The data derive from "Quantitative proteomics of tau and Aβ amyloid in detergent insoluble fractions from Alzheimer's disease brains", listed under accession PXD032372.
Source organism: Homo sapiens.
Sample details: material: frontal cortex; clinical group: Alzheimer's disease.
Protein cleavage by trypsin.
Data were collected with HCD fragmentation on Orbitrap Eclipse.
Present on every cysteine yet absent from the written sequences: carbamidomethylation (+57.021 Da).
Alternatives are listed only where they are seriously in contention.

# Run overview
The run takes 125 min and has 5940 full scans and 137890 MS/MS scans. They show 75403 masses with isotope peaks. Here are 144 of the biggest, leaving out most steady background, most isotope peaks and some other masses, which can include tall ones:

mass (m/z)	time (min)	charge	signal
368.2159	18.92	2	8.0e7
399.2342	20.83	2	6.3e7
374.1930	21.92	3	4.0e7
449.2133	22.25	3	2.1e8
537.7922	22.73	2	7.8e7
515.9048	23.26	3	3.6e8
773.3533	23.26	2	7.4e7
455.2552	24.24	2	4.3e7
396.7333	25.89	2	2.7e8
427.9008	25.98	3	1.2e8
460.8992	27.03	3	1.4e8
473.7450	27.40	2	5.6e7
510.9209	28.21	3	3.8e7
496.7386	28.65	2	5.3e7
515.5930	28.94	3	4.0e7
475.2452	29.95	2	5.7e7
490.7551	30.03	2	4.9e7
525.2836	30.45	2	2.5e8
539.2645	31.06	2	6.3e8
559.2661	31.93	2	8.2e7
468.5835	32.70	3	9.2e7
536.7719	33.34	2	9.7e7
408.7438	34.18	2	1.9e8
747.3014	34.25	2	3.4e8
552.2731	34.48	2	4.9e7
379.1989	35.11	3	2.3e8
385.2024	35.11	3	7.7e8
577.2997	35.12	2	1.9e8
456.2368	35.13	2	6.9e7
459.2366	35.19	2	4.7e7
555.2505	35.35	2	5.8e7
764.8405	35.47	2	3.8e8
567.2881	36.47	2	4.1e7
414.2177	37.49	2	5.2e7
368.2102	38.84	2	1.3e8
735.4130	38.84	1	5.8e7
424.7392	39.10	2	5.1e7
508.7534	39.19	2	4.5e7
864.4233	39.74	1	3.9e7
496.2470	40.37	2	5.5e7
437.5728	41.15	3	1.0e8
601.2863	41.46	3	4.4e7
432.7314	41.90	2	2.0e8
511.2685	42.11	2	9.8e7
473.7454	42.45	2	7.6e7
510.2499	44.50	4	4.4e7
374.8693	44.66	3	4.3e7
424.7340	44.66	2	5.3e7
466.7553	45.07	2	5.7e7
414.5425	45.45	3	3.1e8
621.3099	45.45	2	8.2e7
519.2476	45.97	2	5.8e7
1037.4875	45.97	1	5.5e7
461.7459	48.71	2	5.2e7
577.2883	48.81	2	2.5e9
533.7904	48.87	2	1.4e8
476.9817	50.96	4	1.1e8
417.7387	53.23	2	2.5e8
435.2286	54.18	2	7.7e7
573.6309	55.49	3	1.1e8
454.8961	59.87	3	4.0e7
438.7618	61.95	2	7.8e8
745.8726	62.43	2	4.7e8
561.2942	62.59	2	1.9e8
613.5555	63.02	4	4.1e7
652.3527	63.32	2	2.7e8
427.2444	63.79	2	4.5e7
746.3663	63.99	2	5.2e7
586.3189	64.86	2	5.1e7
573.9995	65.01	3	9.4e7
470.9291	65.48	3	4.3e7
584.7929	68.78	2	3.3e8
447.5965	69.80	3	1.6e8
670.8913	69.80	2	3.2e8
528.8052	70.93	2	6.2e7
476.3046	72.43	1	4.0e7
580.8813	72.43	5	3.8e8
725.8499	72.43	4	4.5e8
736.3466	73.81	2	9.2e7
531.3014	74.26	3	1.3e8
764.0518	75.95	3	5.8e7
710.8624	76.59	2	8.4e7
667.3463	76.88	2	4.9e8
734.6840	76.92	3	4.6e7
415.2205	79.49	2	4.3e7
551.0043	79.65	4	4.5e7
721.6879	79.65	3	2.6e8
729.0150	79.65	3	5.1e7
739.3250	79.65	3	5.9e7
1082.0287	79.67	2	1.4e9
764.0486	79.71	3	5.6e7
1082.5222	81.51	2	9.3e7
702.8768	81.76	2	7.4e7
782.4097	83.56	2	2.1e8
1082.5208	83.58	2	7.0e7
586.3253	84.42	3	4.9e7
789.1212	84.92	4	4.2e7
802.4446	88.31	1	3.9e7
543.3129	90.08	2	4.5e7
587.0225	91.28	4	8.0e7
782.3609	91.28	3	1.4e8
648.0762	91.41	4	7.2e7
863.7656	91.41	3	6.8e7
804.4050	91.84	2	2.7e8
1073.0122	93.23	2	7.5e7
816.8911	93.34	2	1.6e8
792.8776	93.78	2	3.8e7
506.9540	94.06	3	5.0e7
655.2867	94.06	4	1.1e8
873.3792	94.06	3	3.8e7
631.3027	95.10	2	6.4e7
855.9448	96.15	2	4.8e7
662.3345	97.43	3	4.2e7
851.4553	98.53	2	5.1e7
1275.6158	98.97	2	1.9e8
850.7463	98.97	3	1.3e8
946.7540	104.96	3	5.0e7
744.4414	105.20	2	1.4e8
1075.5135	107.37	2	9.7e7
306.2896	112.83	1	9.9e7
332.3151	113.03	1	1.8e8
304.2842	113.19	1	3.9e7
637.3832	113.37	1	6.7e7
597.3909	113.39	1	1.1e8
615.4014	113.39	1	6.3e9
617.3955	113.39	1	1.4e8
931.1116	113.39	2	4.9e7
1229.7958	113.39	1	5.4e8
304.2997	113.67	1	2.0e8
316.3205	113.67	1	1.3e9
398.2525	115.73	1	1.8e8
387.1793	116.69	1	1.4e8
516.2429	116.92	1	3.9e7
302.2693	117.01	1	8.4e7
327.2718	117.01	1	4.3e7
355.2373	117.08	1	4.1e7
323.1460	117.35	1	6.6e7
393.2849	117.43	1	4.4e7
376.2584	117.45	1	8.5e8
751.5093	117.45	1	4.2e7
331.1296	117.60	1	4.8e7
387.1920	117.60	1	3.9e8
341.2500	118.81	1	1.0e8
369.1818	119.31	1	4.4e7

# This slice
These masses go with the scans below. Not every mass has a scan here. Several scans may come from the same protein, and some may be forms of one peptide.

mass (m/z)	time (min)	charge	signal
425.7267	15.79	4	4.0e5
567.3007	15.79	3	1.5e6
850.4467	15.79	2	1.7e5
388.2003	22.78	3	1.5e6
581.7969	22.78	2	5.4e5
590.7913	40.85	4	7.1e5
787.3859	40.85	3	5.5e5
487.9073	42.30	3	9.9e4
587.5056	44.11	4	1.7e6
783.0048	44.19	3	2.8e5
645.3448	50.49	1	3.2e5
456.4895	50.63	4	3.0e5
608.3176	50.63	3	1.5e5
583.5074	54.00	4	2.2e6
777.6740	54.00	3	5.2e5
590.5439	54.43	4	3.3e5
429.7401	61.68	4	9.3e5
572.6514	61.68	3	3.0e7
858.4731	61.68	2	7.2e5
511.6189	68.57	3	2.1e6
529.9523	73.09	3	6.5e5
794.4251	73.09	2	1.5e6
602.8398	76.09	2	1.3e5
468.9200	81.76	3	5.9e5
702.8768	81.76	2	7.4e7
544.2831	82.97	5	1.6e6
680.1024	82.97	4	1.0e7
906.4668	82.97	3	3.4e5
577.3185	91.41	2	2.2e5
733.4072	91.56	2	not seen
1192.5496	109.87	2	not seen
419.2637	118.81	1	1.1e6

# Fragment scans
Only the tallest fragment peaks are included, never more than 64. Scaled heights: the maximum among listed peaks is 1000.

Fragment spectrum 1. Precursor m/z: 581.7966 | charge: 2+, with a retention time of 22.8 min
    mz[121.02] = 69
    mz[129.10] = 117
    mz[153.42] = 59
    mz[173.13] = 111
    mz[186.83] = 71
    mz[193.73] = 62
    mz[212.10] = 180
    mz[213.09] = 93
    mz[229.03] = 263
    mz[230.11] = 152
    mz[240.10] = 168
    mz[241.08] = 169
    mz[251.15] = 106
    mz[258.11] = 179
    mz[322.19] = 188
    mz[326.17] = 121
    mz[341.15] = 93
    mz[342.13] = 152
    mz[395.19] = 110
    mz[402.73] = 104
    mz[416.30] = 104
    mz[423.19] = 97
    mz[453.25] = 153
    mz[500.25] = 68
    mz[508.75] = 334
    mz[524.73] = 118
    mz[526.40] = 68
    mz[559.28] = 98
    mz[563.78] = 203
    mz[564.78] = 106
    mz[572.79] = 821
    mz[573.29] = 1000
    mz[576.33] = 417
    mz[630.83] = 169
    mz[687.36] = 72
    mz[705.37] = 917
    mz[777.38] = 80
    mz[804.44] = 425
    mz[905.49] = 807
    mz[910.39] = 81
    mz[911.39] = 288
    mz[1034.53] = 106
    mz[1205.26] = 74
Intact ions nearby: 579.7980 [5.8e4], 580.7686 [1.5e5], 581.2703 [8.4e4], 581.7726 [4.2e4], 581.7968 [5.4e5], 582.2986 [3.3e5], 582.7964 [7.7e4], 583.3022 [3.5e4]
Fragment matches: y3 416.30; y4 576.33; y5 705.37; y6 804.44; y6^2 402.73; y7 905.49; y7^2 453.25; y8 1034.53; b2 258.11; b8^2 508.75; y1-H2O 129.10; y5-H2O 687.36; b2-H2O 240.10; b2-NH3 241.08; b3-H2O 341.15; b3-NH3 342.13; a2 230.11; precursor-H2O^2 572.79; precursor-NH3^2 573.29
Ranked matches: {"QETVECLRK": "confident"}

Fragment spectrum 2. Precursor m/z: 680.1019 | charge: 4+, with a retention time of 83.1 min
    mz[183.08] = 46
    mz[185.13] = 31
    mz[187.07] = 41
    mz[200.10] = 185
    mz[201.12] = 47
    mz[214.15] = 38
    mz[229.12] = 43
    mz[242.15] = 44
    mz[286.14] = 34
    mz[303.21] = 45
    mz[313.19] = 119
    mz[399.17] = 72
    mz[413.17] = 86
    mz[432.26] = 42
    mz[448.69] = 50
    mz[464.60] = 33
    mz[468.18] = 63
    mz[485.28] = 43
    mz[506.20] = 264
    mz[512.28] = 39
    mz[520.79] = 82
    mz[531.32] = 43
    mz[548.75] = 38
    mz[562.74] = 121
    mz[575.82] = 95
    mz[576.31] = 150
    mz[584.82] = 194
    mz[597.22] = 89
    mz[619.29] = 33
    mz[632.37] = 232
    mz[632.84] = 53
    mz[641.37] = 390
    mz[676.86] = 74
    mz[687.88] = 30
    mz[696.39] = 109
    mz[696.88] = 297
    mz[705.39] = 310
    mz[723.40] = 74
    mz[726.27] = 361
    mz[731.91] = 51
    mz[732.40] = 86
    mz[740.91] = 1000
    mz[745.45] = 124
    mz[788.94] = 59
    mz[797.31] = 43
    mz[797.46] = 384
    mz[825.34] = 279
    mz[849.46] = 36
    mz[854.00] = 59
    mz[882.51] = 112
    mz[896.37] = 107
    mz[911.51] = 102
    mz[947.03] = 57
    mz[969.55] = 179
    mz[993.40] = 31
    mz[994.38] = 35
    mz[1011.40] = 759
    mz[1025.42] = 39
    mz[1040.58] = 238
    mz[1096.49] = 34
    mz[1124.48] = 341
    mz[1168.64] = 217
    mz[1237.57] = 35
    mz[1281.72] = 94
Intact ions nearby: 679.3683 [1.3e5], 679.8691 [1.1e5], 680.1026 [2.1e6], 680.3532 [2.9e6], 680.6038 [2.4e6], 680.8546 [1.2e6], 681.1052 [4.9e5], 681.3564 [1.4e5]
Fragment matches: y2 303.21; y3 432.26; y4 531.32; y5 632.37; y6 745.45; y7 882.51; y8 969.55; y8^2 485.28; y9 1040.58; y9^2 520.79; y10 1168.64; y10^2 584.82; y11 1281.72; y11^2 641.37; y12^2 705.39; y13^2 740.91; y14^2 797.46; y15^2 854.00; y16^2 911.51; y17^2 947.03; b4 468.18; b5 597.22; b6 726.27; b7 825.34; b7^2 413.17; b8 896.37; b8^2 448.69; b9 1011.40; b9^2 506.20; b10 1124.48; b10^2 562.74; b11 1237.57; b11^2 619.29; y10-H2O^2 575.82; y10-NH3^2 576.31; y12-H2O^2 696.39; y12-NH3^2 696.88; y13-H2O^2 731.91; y13-NH3^2 732.40; y14-NH3^2 788.94; b9-NH3 994.38; a10 1096.49; internal LA 185.13; internal AD 187.07; internal AQ 200.10; internal TV 201.12; internal QI-CO 214.15; internal EV 229.12; internal QI 242.15; internal VAD 286.14; internal LAQ 313.19
Ranked matches: {"SNHEEEVADLLAQIQASHITVERK": "confident"}

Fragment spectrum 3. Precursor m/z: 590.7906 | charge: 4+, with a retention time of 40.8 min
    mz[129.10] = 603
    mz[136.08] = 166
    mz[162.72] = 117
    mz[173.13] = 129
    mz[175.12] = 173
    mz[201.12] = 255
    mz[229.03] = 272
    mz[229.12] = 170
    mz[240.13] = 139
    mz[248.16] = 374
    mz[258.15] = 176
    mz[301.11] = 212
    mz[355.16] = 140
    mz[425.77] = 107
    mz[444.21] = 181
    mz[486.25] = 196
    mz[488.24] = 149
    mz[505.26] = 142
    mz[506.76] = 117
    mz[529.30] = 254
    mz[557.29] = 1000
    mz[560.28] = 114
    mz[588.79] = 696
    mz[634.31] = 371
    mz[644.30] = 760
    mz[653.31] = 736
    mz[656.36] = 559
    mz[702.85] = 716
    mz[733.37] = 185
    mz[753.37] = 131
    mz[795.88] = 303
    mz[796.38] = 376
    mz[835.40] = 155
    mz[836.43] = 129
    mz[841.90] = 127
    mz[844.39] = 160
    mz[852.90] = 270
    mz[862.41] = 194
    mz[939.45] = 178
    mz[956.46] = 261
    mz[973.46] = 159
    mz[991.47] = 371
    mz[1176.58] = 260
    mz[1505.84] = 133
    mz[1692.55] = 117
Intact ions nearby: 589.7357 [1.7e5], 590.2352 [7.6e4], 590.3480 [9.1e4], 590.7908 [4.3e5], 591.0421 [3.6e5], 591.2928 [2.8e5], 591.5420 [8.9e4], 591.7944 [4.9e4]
Fragment matches: y2 248.16; y4 505.26; y5 634.31; y6 733.37; y7 862.41; y8 991.47; y9^2 560.28; y10 1176.58; y10^2 588.79; y11^2 653.31; y12^2 702.85; y14^2 795.88; y15^2 852.90; b2 258.15; b4 486.25; b5 557.29; b6 656.36; b9 956.46; y1-H2O 129.10; y4-NH3 488.24; y7-H2O 844.39; y8-H2O 973.46; y11-H2O^2 644.30; b2-H2O 240.13; b3-H2O 355.16; b7-NH3 753.37; b9-NH3 939.45; a5 529.30; internal DI-CO 201.12; internal DI 229.12; internal NGE 301.11; y14^2 M+1 796.38
Ranked matches: {"KEDIAVNGEVEGKEEVEQETK": "confident"}

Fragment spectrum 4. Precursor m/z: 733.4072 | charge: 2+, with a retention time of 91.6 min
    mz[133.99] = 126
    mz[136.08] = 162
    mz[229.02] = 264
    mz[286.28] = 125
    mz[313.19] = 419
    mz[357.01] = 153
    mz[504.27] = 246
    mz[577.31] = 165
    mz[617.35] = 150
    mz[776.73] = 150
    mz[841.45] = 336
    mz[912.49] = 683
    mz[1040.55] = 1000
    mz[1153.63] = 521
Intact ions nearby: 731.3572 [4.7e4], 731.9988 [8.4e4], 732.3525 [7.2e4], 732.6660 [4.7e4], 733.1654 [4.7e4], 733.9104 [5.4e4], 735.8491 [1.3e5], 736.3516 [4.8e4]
Fragment matches: y4 504.27; y5 617.35; y7 841.45; y8 912.49; y9 1040.55; y10 1153.63; y10^2 577.31; b3 313.19
Ranked matches: {"LAQIQASHITVER": "confident"}

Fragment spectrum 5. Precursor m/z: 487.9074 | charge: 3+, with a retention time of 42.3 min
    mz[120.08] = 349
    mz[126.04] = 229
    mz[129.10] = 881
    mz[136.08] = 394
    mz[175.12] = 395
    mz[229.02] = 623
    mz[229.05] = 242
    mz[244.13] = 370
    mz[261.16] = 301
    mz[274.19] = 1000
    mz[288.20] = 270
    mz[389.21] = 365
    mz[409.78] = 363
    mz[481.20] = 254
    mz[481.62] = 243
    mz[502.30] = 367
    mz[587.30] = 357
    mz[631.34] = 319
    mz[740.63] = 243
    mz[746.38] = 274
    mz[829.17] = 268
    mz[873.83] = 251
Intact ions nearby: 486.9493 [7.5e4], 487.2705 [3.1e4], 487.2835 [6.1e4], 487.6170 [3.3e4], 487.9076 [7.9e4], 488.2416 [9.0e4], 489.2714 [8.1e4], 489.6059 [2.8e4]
Fragment matches: y1 175.12; y2 274.19; y3 389.21; y4 502.30; y5 631.34; y6 746.38; b5 587.30
Ranked matches: {"KEETVEDEIDVR": "confident"}

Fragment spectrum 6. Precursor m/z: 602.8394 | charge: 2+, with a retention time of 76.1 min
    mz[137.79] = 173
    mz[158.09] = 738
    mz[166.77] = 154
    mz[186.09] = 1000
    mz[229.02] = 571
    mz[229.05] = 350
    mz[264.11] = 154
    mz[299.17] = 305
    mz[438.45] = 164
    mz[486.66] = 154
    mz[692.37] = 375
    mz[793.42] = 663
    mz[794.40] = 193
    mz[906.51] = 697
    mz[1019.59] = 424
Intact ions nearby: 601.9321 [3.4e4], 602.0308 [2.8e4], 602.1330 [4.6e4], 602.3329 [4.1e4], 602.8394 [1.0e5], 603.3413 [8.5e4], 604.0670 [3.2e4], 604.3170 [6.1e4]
Fragment matches: y6 793.42; y7 906.51; y8 1019.59; b2 186.09; b3 299.17; a2 158.09
Ranked matches: {"GQLIIM(ox)ETRK": "leaning"}

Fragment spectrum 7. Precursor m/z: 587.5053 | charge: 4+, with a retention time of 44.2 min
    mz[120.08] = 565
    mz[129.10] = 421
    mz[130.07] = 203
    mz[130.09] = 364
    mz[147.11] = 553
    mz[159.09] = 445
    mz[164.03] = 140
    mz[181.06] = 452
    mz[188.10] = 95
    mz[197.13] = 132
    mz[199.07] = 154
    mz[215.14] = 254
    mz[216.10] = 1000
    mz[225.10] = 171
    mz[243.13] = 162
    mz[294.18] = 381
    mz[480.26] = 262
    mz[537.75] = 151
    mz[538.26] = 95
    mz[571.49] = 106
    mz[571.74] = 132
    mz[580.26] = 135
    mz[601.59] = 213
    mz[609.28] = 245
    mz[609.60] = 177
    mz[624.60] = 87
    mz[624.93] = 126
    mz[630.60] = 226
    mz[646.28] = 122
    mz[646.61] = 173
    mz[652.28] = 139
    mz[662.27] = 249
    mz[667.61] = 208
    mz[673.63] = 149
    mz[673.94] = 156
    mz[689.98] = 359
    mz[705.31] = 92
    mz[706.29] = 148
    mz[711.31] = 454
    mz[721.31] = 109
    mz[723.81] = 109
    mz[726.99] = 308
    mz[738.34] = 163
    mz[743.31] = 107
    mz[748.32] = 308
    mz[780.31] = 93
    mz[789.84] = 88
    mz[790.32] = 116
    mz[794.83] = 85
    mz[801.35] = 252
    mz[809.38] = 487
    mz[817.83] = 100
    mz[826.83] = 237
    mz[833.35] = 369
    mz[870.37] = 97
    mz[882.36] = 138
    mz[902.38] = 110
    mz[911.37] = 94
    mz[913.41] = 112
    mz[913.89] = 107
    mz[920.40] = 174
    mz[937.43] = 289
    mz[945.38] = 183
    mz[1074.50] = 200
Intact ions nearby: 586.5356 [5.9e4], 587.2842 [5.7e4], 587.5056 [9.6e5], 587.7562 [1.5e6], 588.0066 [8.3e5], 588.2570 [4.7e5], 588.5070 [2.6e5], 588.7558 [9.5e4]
Fragment matches: y1 147.11; y2 294.18; y3 480.26; y5 738.34; y6 809.38; y7 937.43; y8 1074.50; y8^2 537.75; y12^2 789.84; y13^2 833.35; y14^3 601.59; y15^2 945.38; y15^3 630.60; y17^3 711.31; b2 216.10; y1-H2O 129.10; y1-NH3 130.09; y5-NH3 721.31; y7-NH3 920.40; y11-NH3^2 723.81; y13-CH4SO^2 801.35; b2-NH3 199.07; a2 188.10; internal LE-CO 215.14; internal SH 225.10; internal LE 243.13; imm(F) 120.08; imm(W) 159.09
Ranked matches: {"SQLESHSDQNM(ox)HQAEEWFK": "confident"}

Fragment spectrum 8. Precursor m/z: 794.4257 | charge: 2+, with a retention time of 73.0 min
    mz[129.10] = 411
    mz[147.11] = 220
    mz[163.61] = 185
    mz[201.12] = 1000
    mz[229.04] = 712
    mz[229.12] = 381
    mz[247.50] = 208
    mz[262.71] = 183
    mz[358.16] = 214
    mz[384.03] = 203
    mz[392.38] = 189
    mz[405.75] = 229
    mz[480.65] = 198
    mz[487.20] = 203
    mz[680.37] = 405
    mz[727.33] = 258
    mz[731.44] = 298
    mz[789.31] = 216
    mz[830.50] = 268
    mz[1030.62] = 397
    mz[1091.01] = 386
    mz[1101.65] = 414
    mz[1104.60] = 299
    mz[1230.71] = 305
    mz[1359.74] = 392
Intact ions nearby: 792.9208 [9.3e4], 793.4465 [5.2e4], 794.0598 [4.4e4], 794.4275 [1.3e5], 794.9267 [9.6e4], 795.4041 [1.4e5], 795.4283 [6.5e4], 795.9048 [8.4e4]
Fragment matches: y1 147.11; y6 731.44; y7 830.50; y9 1030.62; y10 1101.65; y11 1230.71; y12 1359.74; y12^2 680.37; b2 229.12; b3 358.16; b4 487.20; y1-H2O 129.10; a2 201.12
Ranked matches: {"DIEEASLVKVELDK": "confident"}

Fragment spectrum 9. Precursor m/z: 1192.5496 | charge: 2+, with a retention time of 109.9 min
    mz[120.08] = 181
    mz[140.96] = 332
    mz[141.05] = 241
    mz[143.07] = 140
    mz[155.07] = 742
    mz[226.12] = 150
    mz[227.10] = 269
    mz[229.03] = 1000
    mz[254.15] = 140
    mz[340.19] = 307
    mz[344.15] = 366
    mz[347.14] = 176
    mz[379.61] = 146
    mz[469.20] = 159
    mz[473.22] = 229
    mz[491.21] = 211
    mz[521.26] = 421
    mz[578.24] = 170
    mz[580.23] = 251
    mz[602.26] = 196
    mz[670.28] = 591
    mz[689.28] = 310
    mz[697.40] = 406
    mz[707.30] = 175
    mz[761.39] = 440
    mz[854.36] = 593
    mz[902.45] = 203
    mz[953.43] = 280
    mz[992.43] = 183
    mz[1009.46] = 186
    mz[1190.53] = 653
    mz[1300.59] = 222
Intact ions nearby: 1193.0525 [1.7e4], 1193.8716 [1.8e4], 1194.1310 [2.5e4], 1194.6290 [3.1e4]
Fragment matches: y4 521.26; y10 1190.53; b3 344.15; b4 491.21; b5 578.24; b6 707.30; b7 854.36; b8 953.43; y11-H2O 1300.59; b6-H2O 689.28; internal PEL 340.19; internal PQNE 469.20; internal PQNESN 670.28; imm(F) 120.08
Ranked matches: {"DLDFSEFVIQPQNESNPELY": "fairly confident"}

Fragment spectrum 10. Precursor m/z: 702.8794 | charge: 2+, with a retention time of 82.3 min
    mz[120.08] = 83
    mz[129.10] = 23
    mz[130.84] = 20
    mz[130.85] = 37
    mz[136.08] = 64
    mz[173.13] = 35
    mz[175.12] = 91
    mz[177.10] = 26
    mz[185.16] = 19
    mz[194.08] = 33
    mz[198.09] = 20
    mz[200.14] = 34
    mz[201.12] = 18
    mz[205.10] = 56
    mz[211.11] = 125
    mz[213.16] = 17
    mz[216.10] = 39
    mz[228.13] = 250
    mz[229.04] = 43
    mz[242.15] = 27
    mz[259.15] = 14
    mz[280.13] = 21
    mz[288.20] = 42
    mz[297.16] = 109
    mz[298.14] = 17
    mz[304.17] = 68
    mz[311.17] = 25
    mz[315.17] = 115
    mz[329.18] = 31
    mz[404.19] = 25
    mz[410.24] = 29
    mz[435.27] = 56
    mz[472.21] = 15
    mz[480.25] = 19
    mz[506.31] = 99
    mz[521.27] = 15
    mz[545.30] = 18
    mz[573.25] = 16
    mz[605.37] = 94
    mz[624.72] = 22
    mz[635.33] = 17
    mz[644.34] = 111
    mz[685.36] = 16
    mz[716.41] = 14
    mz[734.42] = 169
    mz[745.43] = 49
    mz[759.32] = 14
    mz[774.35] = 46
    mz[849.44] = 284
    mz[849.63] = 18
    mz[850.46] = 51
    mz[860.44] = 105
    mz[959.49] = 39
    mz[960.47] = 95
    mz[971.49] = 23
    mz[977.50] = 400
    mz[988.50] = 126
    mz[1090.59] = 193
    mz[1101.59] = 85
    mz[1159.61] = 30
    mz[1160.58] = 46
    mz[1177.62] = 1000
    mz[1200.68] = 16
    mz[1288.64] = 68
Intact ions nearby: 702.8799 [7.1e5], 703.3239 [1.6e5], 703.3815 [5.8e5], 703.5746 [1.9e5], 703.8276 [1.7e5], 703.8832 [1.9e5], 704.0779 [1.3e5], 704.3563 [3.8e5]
Fragment matches: y1 175.12; y2 288.20; y3 435.27; y4 506.31; y5 605.37; y6 734.42; y7 849.44; y8 977.50; y9 1090.59; y10 1177.62; b2 228.13; b3 315.17; y6-H2O 716.41; y8-H2O 959.49; y8-NH3 960.47; y8-H2O^2 480.25; y10-H2O 1159.61; y10-NH3 1160.58; y11-NH3 1288.64; y11-H2O^2 644.34; b2-NH3 211.11; b3-H2O 297.16; b3-NH3 298.14; b4-H2O 410.24; a2 200.14; internal SL-CO 173.13; internal QS-H2O 198.09; internal SL 201.12; internal QS 216.10; internal LQ 242.15; internal QSL-H2O 311.17; internal QSL 329.18; internal QDEV 472.21; imm(F) 120.08
Ranked matches: {"VQSLQDEVAFLR": "confident"}

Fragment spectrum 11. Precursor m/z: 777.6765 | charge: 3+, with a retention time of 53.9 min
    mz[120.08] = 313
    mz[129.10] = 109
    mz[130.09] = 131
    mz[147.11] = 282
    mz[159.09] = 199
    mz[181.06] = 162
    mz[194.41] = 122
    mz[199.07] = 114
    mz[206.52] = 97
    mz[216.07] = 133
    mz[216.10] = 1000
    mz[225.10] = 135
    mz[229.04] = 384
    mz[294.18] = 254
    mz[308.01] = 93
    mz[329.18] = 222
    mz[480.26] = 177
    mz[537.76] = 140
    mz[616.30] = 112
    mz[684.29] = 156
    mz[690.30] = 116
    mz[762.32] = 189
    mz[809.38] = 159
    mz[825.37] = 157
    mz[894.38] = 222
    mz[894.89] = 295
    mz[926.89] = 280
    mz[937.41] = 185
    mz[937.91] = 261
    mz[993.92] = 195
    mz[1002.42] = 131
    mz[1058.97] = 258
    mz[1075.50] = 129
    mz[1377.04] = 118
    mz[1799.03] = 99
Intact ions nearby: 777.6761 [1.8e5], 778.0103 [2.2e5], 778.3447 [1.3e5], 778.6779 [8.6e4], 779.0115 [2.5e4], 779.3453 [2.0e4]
Compared with scan 7, this peptide measures about 15.98 Da lighter. Shared peaks include scan 7's b2, y1, y2, y3, y6 and y8^2. Moved by the same mass, divided by the ion's charge: scan 7's y13^2 to 825.37.
Fragment matches: y1 147.11; y2 294.18; y3 480.26; y6 809.38; y8^2 537.76; y13^2 825.37; y15^2 937.41; b2 216.10; b3 329.18; y1-H2O 129.10; y1-NH3 130.09; b2-NH3 199.07; internal SH 225.10; imm(F) 120.08; imm(W) 159.09; y15^2 M+1 937.91
Ranked matches: {"SQLESHSDQNMHQAEEWFK": "confident"}

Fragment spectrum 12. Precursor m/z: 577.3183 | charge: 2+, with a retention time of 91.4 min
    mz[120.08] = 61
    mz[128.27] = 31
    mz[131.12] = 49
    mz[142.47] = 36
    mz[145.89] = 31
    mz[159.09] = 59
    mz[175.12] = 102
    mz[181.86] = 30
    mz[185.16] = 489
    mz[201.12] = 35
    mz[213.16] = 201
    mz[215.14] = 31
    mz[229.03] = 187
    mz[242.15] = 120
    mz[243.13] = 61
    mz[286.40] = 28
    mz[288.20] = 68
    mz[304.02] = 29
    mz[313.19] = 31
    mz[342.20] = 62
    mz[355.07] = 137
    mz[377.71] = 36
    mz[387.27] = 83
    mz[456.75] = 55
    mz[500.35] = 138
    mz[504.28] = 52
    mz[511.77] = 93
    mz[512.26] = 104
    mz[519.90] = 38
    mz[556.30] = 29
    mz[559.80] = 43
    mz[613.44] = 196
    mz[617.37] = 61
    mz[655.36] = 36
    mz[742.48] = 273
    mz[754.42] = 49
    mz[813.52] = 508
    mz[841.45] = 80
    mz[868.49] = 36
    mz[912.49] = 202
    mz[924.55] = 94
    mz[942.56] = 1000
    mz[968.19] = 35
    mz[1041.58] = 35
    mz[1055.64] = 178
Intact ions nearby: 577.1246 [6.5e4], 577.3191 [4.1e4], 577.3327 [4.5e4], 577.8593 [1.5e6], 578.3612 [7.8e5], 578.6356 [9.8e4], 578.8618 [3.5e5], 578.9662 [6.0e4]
Compared with scan 4, the neutral mass is about 312.18 Da lighter. Shared peaks include scan 4's y4, y5, y7 and y8.
Fragment matches: y1 175.12; y4 504.28; y5 617.37; y6 754.42; y6^2 377.71; y7 841.45; y8 912.49; y8^2 456.75; b2 242.15; b3 313.19; y9-H2O^2 511.77; y9-NH3^2 512.26
Ranked matches: {"IQASHITVER": "confident"}

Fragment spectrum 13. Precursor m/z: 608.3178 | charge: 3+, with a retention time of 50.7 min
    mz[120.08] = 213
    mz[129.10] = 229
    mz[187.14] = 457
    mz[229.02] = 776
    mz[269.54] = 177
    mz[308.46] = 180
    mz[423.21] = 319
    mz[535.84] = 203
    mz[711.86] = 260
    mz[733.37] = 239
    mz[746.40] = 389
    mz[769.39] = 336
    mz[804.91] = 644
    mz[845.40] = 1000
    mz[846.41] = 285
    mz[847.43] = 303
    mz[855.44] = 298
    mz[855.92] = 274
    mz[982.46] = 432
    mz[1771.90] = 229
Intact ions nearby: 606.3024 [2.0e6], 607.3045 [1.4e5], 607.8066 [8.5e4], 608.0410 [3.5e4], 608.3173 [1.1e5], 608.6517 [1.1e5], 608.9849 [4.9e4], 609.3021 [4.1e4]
Fragment matches: y6 845.40; y6^2 423.21; y7 982.46; y11^2 711.86; y12^2 769.39; y13^2 804.91; y14^2 855.44; y14-H2O^2 846.41; a2 187.14
Ranked matches: {"ITADQALKHPWVCQR": "fairly confident"}

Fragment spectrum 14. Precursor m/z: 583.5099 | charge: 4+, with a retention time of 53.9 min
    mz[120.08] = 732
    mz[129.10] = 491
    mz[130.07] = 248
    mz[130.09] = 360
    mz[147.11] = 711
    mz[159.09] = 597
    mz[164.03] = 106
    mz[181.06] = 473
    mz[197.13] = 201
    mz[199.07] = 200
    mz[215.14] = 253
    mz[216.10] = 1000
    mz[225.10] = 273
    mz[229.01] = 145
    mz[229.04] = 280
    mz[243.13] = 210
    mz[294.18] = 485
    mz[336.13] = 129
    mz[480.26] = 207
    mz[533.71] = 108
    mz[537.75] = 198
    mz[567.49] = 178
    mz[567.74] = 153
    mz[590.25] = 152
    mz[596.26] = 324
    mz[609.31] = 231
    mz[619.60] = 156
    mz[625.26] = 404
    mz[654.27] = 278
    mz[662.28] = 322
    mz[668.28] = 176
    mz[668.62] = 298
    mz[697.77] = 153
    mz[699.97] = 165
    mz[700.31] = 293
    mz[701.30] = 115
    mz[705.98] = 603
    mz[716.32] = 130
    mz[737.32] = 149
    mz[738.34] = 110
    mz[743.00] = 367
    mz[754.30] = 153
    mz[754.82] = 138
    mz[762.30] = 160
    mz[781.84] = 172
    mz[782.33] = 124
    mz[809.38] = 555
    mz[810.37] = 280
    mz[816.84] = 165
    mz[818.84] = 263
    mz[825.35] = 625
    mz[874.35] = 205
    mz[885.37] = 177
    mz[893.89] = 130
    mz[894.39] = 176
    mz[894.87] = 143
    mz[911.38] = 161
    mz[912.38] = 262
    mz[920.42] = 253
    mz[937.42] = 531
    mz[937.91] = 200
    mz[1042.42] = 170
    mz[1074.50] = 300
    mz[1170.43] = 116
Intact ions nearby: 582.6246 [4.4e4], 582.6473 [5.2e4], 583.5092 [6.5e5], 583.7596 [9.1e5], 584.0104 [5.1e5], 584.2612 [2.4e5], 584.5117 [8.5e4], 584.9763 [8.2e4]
The same neutral mass as scan 11, at another charge and at about the same time. The peaks in common include that scan's b2, y1, y2, y3, y6, y8^2 and y13^2.
Fragment matches: y1 147.11; y2 294.18; y3 480.26; y4 609.31; y5 738.34; y6 809.38; y8 1074.50; y8^2 537.75; y12^2 781.84; y13^2 825.35; y14^2 893.89; y14^3 596.26; y15^3 625.26; y16^3 668.28; y17^3 705.98; b2 216.10; y1-H2O 129.10; y1-NH3 130.09; y7-NH3 920.42; y13-NH3^2 816.84; y14-NH3^2 885.37; b2-NH3 199.07; internal LE-CO 215.14; internal SH 225.10; internal LE 243.13; imm(F) 120.08; imm(W) 159.09; y16^3 M+1 668.62; y14^2 M+1 894.39
Ranked matches: {"SQLESHSDQNMHQAEEWFK": "confident"}

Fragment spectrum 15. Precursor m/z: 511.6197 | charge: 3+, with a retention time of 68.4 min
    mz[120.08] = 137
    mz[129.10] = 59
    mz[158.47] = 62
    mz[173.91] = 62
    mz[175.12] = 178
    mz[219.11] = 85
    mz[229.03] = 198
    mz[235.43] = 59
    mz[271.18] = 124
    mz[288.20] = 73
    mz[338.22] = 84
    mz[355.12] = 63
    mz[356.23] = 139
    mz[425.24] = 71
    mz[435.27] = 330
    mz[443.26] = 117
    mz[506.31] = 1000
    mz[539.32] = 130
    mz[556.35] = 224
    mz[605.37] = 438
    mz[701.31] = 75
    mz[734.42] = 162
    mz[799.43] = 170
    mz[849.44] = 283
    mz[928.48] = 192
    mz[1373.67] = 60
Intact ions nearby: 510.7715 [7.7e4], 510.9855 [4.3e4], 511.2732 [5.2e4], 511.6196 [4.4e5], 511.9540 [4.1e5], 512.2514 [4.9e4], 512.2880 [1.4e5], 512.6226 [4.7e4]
Relative to scan 10, the neutral mass is about 128.09 Da heavier. Shared peaks include that scan's y1, y2, y3, y4, y5, y6 and y7. Moved by the same mass: that scan's b2 to 356.23 (b3 here), b3 to 443.26 (b4 here).
Fragment matches: y1 175.12; y2 288.20; y3 435.27; y4 506.31; y5 605.37; y6 734.42; y7 849.44; b3 356.23; b4 443.26; b5 556.35; b7 799.43; b8 928.48; y2-NH3 271.18; b3-H2O 338.22; b4-H2O 425.24; b5-NH3 539.32; internal AF 219.11; imm(F) 120.08
Ranked matches: {"KVQSLQDEVAFLR": "confident"}

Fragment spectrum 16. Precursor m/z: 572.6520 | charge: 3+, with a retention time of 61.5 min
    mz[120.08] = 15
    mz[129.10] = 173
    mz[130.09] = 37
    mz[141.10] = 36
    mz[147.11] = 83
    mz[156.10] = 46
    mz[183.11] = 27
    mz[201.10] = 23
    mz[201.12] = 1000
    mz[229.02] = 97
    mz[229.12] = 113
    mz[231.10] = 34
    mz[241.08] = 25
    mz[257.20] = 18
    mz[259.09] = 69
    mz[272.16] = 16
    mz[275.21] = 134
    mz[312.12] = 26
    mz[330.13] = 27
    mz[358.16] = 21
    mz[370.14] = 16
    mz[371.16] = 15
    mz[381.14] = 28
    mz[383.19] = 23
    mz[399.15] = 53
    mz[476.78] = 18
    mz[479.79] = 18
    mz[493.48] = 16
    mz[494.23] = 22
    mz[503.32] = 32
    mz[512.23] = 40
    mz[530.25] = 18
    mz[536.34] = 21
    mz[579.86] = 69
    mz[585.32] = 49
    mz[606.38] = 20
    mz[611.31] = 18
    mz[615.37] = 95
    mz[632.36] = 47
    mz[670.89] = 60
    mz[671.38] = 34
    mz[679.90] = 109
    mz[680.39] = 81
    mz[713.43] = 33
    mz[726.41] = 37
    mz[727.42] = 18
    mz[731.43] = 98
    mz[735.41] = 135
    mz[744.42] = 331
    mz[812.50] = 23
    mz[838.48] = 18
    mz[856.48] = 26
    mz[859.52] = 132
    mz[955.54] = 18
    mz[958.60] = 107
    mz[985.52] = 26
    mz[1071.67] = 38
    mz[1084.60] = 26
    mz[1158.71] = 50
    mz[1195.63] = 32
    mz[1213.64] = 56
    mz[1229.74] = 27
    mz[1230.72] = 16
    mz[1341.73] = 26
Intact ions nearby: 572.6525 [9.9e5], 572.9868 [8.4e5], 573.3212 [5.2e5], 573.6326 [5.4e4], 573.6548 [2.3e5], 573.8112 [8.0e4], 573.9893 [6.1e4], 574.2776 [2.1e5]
Relative to scan 8, this peptide measures about 128.10 Da heavier. Shared peaks include that scan's b2, b3 and y1. Shifted by that mass, divided by the ion's charge: that scan's y6 to 859.52 (y7 here), y7 to 958.60 (y8 here), y9 to 1158.71 (y10 here), y10 to 1229.74 (y11 here), y12^2 to 744.42 (y13^2 here).
Fragment matches: y1 147.11; y2 275.21; y4 503.32; y5 632.36; y6 731.43; y7 859.52; y8 958.60; y8^2 479.79; y9 1071.67; y9^2 536.34; y10 1158.71; y10^2 579.86; y11 1229.74; y11^2 615.37; y12^2 679.90; y13^2 744.42; b2 229.12; b3 358.16; b9 985.52; b10 1084.60; b11 1213.64; y1-H2O 129.10; y1-NH3 130.09; y2-H2O 257.20; y6-H2O 713.43; y11-H2O^2 606.38; y12-H2O^2 670.89; y12-NH3^2 671.38; y13-H2O^2 735.41; b11-H2O 1195.63; a2 201.12; internal EE-CO 231.10; internal EE-H2O 241.08; internal EE 259.09; internal EEA-H2O 312.12; internal EEA 330.13
Ranked matches: {"DIEEASLVKVELDKK": "confident"}

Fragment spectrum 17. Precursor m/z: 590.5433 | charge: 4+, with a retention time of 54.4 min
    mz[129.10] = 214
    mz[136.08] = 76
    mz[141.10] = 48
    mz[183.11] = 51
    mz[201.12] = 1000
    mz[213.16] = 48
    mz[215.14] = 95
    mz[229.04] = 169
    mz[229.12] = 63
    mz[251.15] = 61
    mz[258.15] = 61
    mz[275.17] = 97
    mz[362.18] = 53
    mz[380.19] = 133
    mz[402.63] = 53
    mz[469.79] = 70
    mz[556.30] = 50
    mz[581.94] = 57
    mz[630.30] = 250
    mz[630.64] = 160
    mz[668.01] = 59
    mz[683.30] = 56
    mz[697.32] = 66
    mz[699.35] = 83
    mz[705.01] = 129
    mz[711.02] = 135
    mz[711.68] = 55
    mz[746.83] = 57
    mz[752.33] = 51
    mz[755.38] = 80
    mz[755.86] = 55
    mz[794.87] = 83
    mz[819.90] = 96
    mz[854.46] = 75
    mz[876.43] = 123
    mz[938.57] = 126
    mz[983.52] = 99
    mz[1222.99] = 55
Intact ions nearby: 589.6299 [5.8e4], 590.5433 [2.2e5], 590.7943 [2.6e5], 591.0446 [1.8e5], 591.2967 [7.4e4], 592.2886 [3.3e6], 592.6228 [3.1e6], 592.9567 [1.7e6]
Fragment matches: y2 275.17; y7 854.46; y8 983.52; y9^2 556.30; y13^2 755.38; y14^2 819.90; y15^2 876.43; y16^3 630.30; y17^3 668.01; y18^3 711.02; b2 229.12; y1-H2O 129.10; y2-NH3 258.15; b14-H2O^2 794.87; a2 201.12; internal TL 215.14; internal LH 251.15; internal ELH-H2O 362.18; internal ELH 380.19
Ranked matches: {"DIELHLESSSHQETLDHIQK": "confident"}

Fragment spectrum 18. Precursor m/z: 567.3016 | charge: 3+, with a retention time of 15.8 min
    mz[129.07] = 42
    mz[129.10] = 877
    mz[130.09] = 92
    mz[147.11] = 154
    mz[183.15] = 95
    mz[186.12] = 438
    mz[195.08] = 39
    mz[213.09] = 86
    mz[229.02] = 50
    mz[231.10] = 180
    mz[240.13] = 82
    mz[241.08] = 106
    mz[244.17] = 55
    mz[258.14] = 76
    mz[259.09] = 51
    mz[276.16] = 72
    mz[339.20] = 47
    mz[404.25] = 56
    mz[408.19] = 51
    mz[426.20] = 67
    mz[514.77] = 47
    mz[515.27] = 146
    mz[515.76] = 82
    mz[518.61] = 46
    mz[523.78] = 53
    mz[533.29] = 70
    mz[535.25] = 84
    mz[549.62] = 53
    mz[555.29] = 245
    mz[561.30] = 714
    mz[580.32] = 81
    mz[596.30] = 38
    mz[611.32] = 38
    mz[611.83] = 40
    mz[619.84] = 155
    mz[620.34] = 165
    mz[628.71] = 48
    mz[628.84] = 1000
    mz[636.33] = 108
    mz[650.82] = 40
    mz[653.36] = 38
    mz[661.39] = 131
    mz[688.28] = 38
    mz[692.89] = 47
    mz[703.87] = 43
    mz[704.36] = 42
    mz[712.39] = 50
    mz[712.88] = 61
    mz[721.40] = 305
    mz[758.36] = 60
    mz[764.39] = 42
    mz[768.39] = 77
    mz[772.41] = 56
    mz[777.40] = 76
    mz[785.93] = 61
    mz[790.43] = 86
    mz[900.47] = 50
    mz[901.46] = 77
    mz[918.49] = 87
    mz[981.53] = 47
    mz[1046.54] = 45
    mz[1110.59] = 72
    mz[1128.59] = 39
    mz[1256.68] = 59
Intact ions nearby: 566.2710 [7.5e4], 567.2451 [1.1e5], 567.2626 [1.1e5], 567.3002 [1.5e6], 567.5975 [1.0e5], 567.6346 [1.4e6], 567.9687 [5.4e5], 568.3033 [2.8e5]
Fragment matches: y1 147.11; y2 276.16; y3 404.25; y4 533.29; y5 661.39; y6 790.43; y7 918.49; y8 1046.54; y8^2 523.78; y9^2 580.32; y10 1256.68; y10^2 628.84; y11^2 692.89; y12^2 721.40; y13^2 785.93; b2 259.09; b12^2 712.88; b13^2 777.40; y1-H2O 129.10; y1-NH3 130.09; y2-H2O 258.14; y7-H2O 900.47; y7-NH3 901.46; y8-H2O^2 514.77; y8-NH3^2 515.27; y10-H2O^2 619.84; y10-NH3^2 620.34; y12-H2O^2 712.39; b2-H2O 241.08; b4-H2O 426.20; b6-H2O 636.33; b7-H2O 764.39; b12-H2O^2 703.87; b12-NH3^2 704.36; b13-H2O^2 768.39; a2 231.10; precursor-H2O^3 561.30; internal GK 186.12; internal PLQ 339.20; internal PLQQE 596.30
Ranked matches: {"EEGKPLQQEKEKEK": "confident"}

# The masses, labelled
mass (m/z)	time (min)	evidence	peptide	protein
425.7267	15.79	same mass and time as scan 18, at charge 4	EEGKPLQQEKEKEK	NEFM
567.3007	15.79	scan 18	EEGKPLQQEKEKEK	NEFM
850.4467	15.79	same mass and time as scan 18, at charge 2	EEGKPLQQEKEKEK	NEFM
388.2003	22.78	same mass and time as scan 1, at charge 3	QETVECLRK	CAMK2G
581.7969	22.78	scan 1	QETVECLRK	CAMK2G
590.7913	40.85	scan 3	KEDIAVNGEVEGKEEVEQETK	NEFM
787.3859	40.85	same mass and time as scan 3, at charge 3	KEDIAVNGEVEGKEEVEQETK	NEFM
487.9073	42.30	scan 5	KEETVEDEIDVR	MORC3
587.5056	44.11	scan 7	SQLESHSDQNM(ox)HQAEEWFK	NEFM
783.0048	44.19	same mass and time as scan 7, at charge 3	SQLESHSDQNM(ox)HQAEEWFK	NEFM
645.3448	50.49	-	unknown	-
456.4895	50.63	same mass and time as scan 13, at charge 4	ITADQALKHPWVCQR	CAMK2G
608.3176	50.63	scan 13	ITADQALKHPWVCQR	CAMK2G
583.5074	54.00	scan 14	SQLESHSDQNMHQAEEWFK	NEFM
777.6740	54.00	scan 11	SQLESHSDQNMHQAEEWFK	NEFM
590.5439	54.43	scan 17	DIELHLESSSHQETLDHIQK	ZNF326
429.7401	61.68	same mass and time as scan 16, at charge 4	DIEEASLVKVELDKK	NEFM
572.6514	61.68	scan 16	DIEEASLVKVELDKK	NEFM
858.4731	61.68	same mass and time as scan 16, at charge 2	DIEEASLVKVELDKK	NEFM
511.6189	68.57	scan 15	KVQSLQDEVAFLR	NEFM
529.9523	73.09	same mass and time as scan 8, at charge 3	DIEEASLVKVELDK	NEFM
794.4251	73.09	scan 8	DIEEASLVKVELDK	NEFM
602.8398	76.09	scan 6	GQLIIM(ox)ETRK (uncertain)	USP11, if the peptide is right
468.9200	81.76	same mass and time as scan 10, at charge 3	VQSLQDEVAFLR	NEFM
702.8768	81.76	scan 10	VQSLQDEVAFLR	NEFM
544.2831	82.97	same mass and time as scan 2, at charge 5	SNHEEEVADLLAQIQASHITVERK	NEFM
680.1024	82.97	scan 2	SNHEEEVADLLAQIQASHITVERK	NEFM
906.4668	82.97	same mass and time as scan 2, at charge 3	SNHEEEVADLLAQIQASHITVERK	NEFM
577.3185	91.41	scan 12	IQASHITVER	NEFM
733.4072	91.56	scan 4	LAQIQASHITVER	NEFM
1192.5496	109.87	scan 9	DLDFSEFVIQPQNESNPELY	USP11
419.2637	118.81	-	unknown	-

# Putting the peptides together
- Scans 1 and 13: 2 peptides of Calcium/calmodulin-dependent protein kinase type II subunit gamma (CAMK2G, Q13555). These scans cover residues 261-275 and 285-293 of its 558 residues.
- Scans 2, 3, 4, 7, 8, 10, 11, 12, 14, 15, 16 and 18: 10 peptides of Neurofilament medium polypeptide (NEFM, P07197). These scans cover residues 209-259, 275-293, 763-776 and 797-817 of its 916 residues.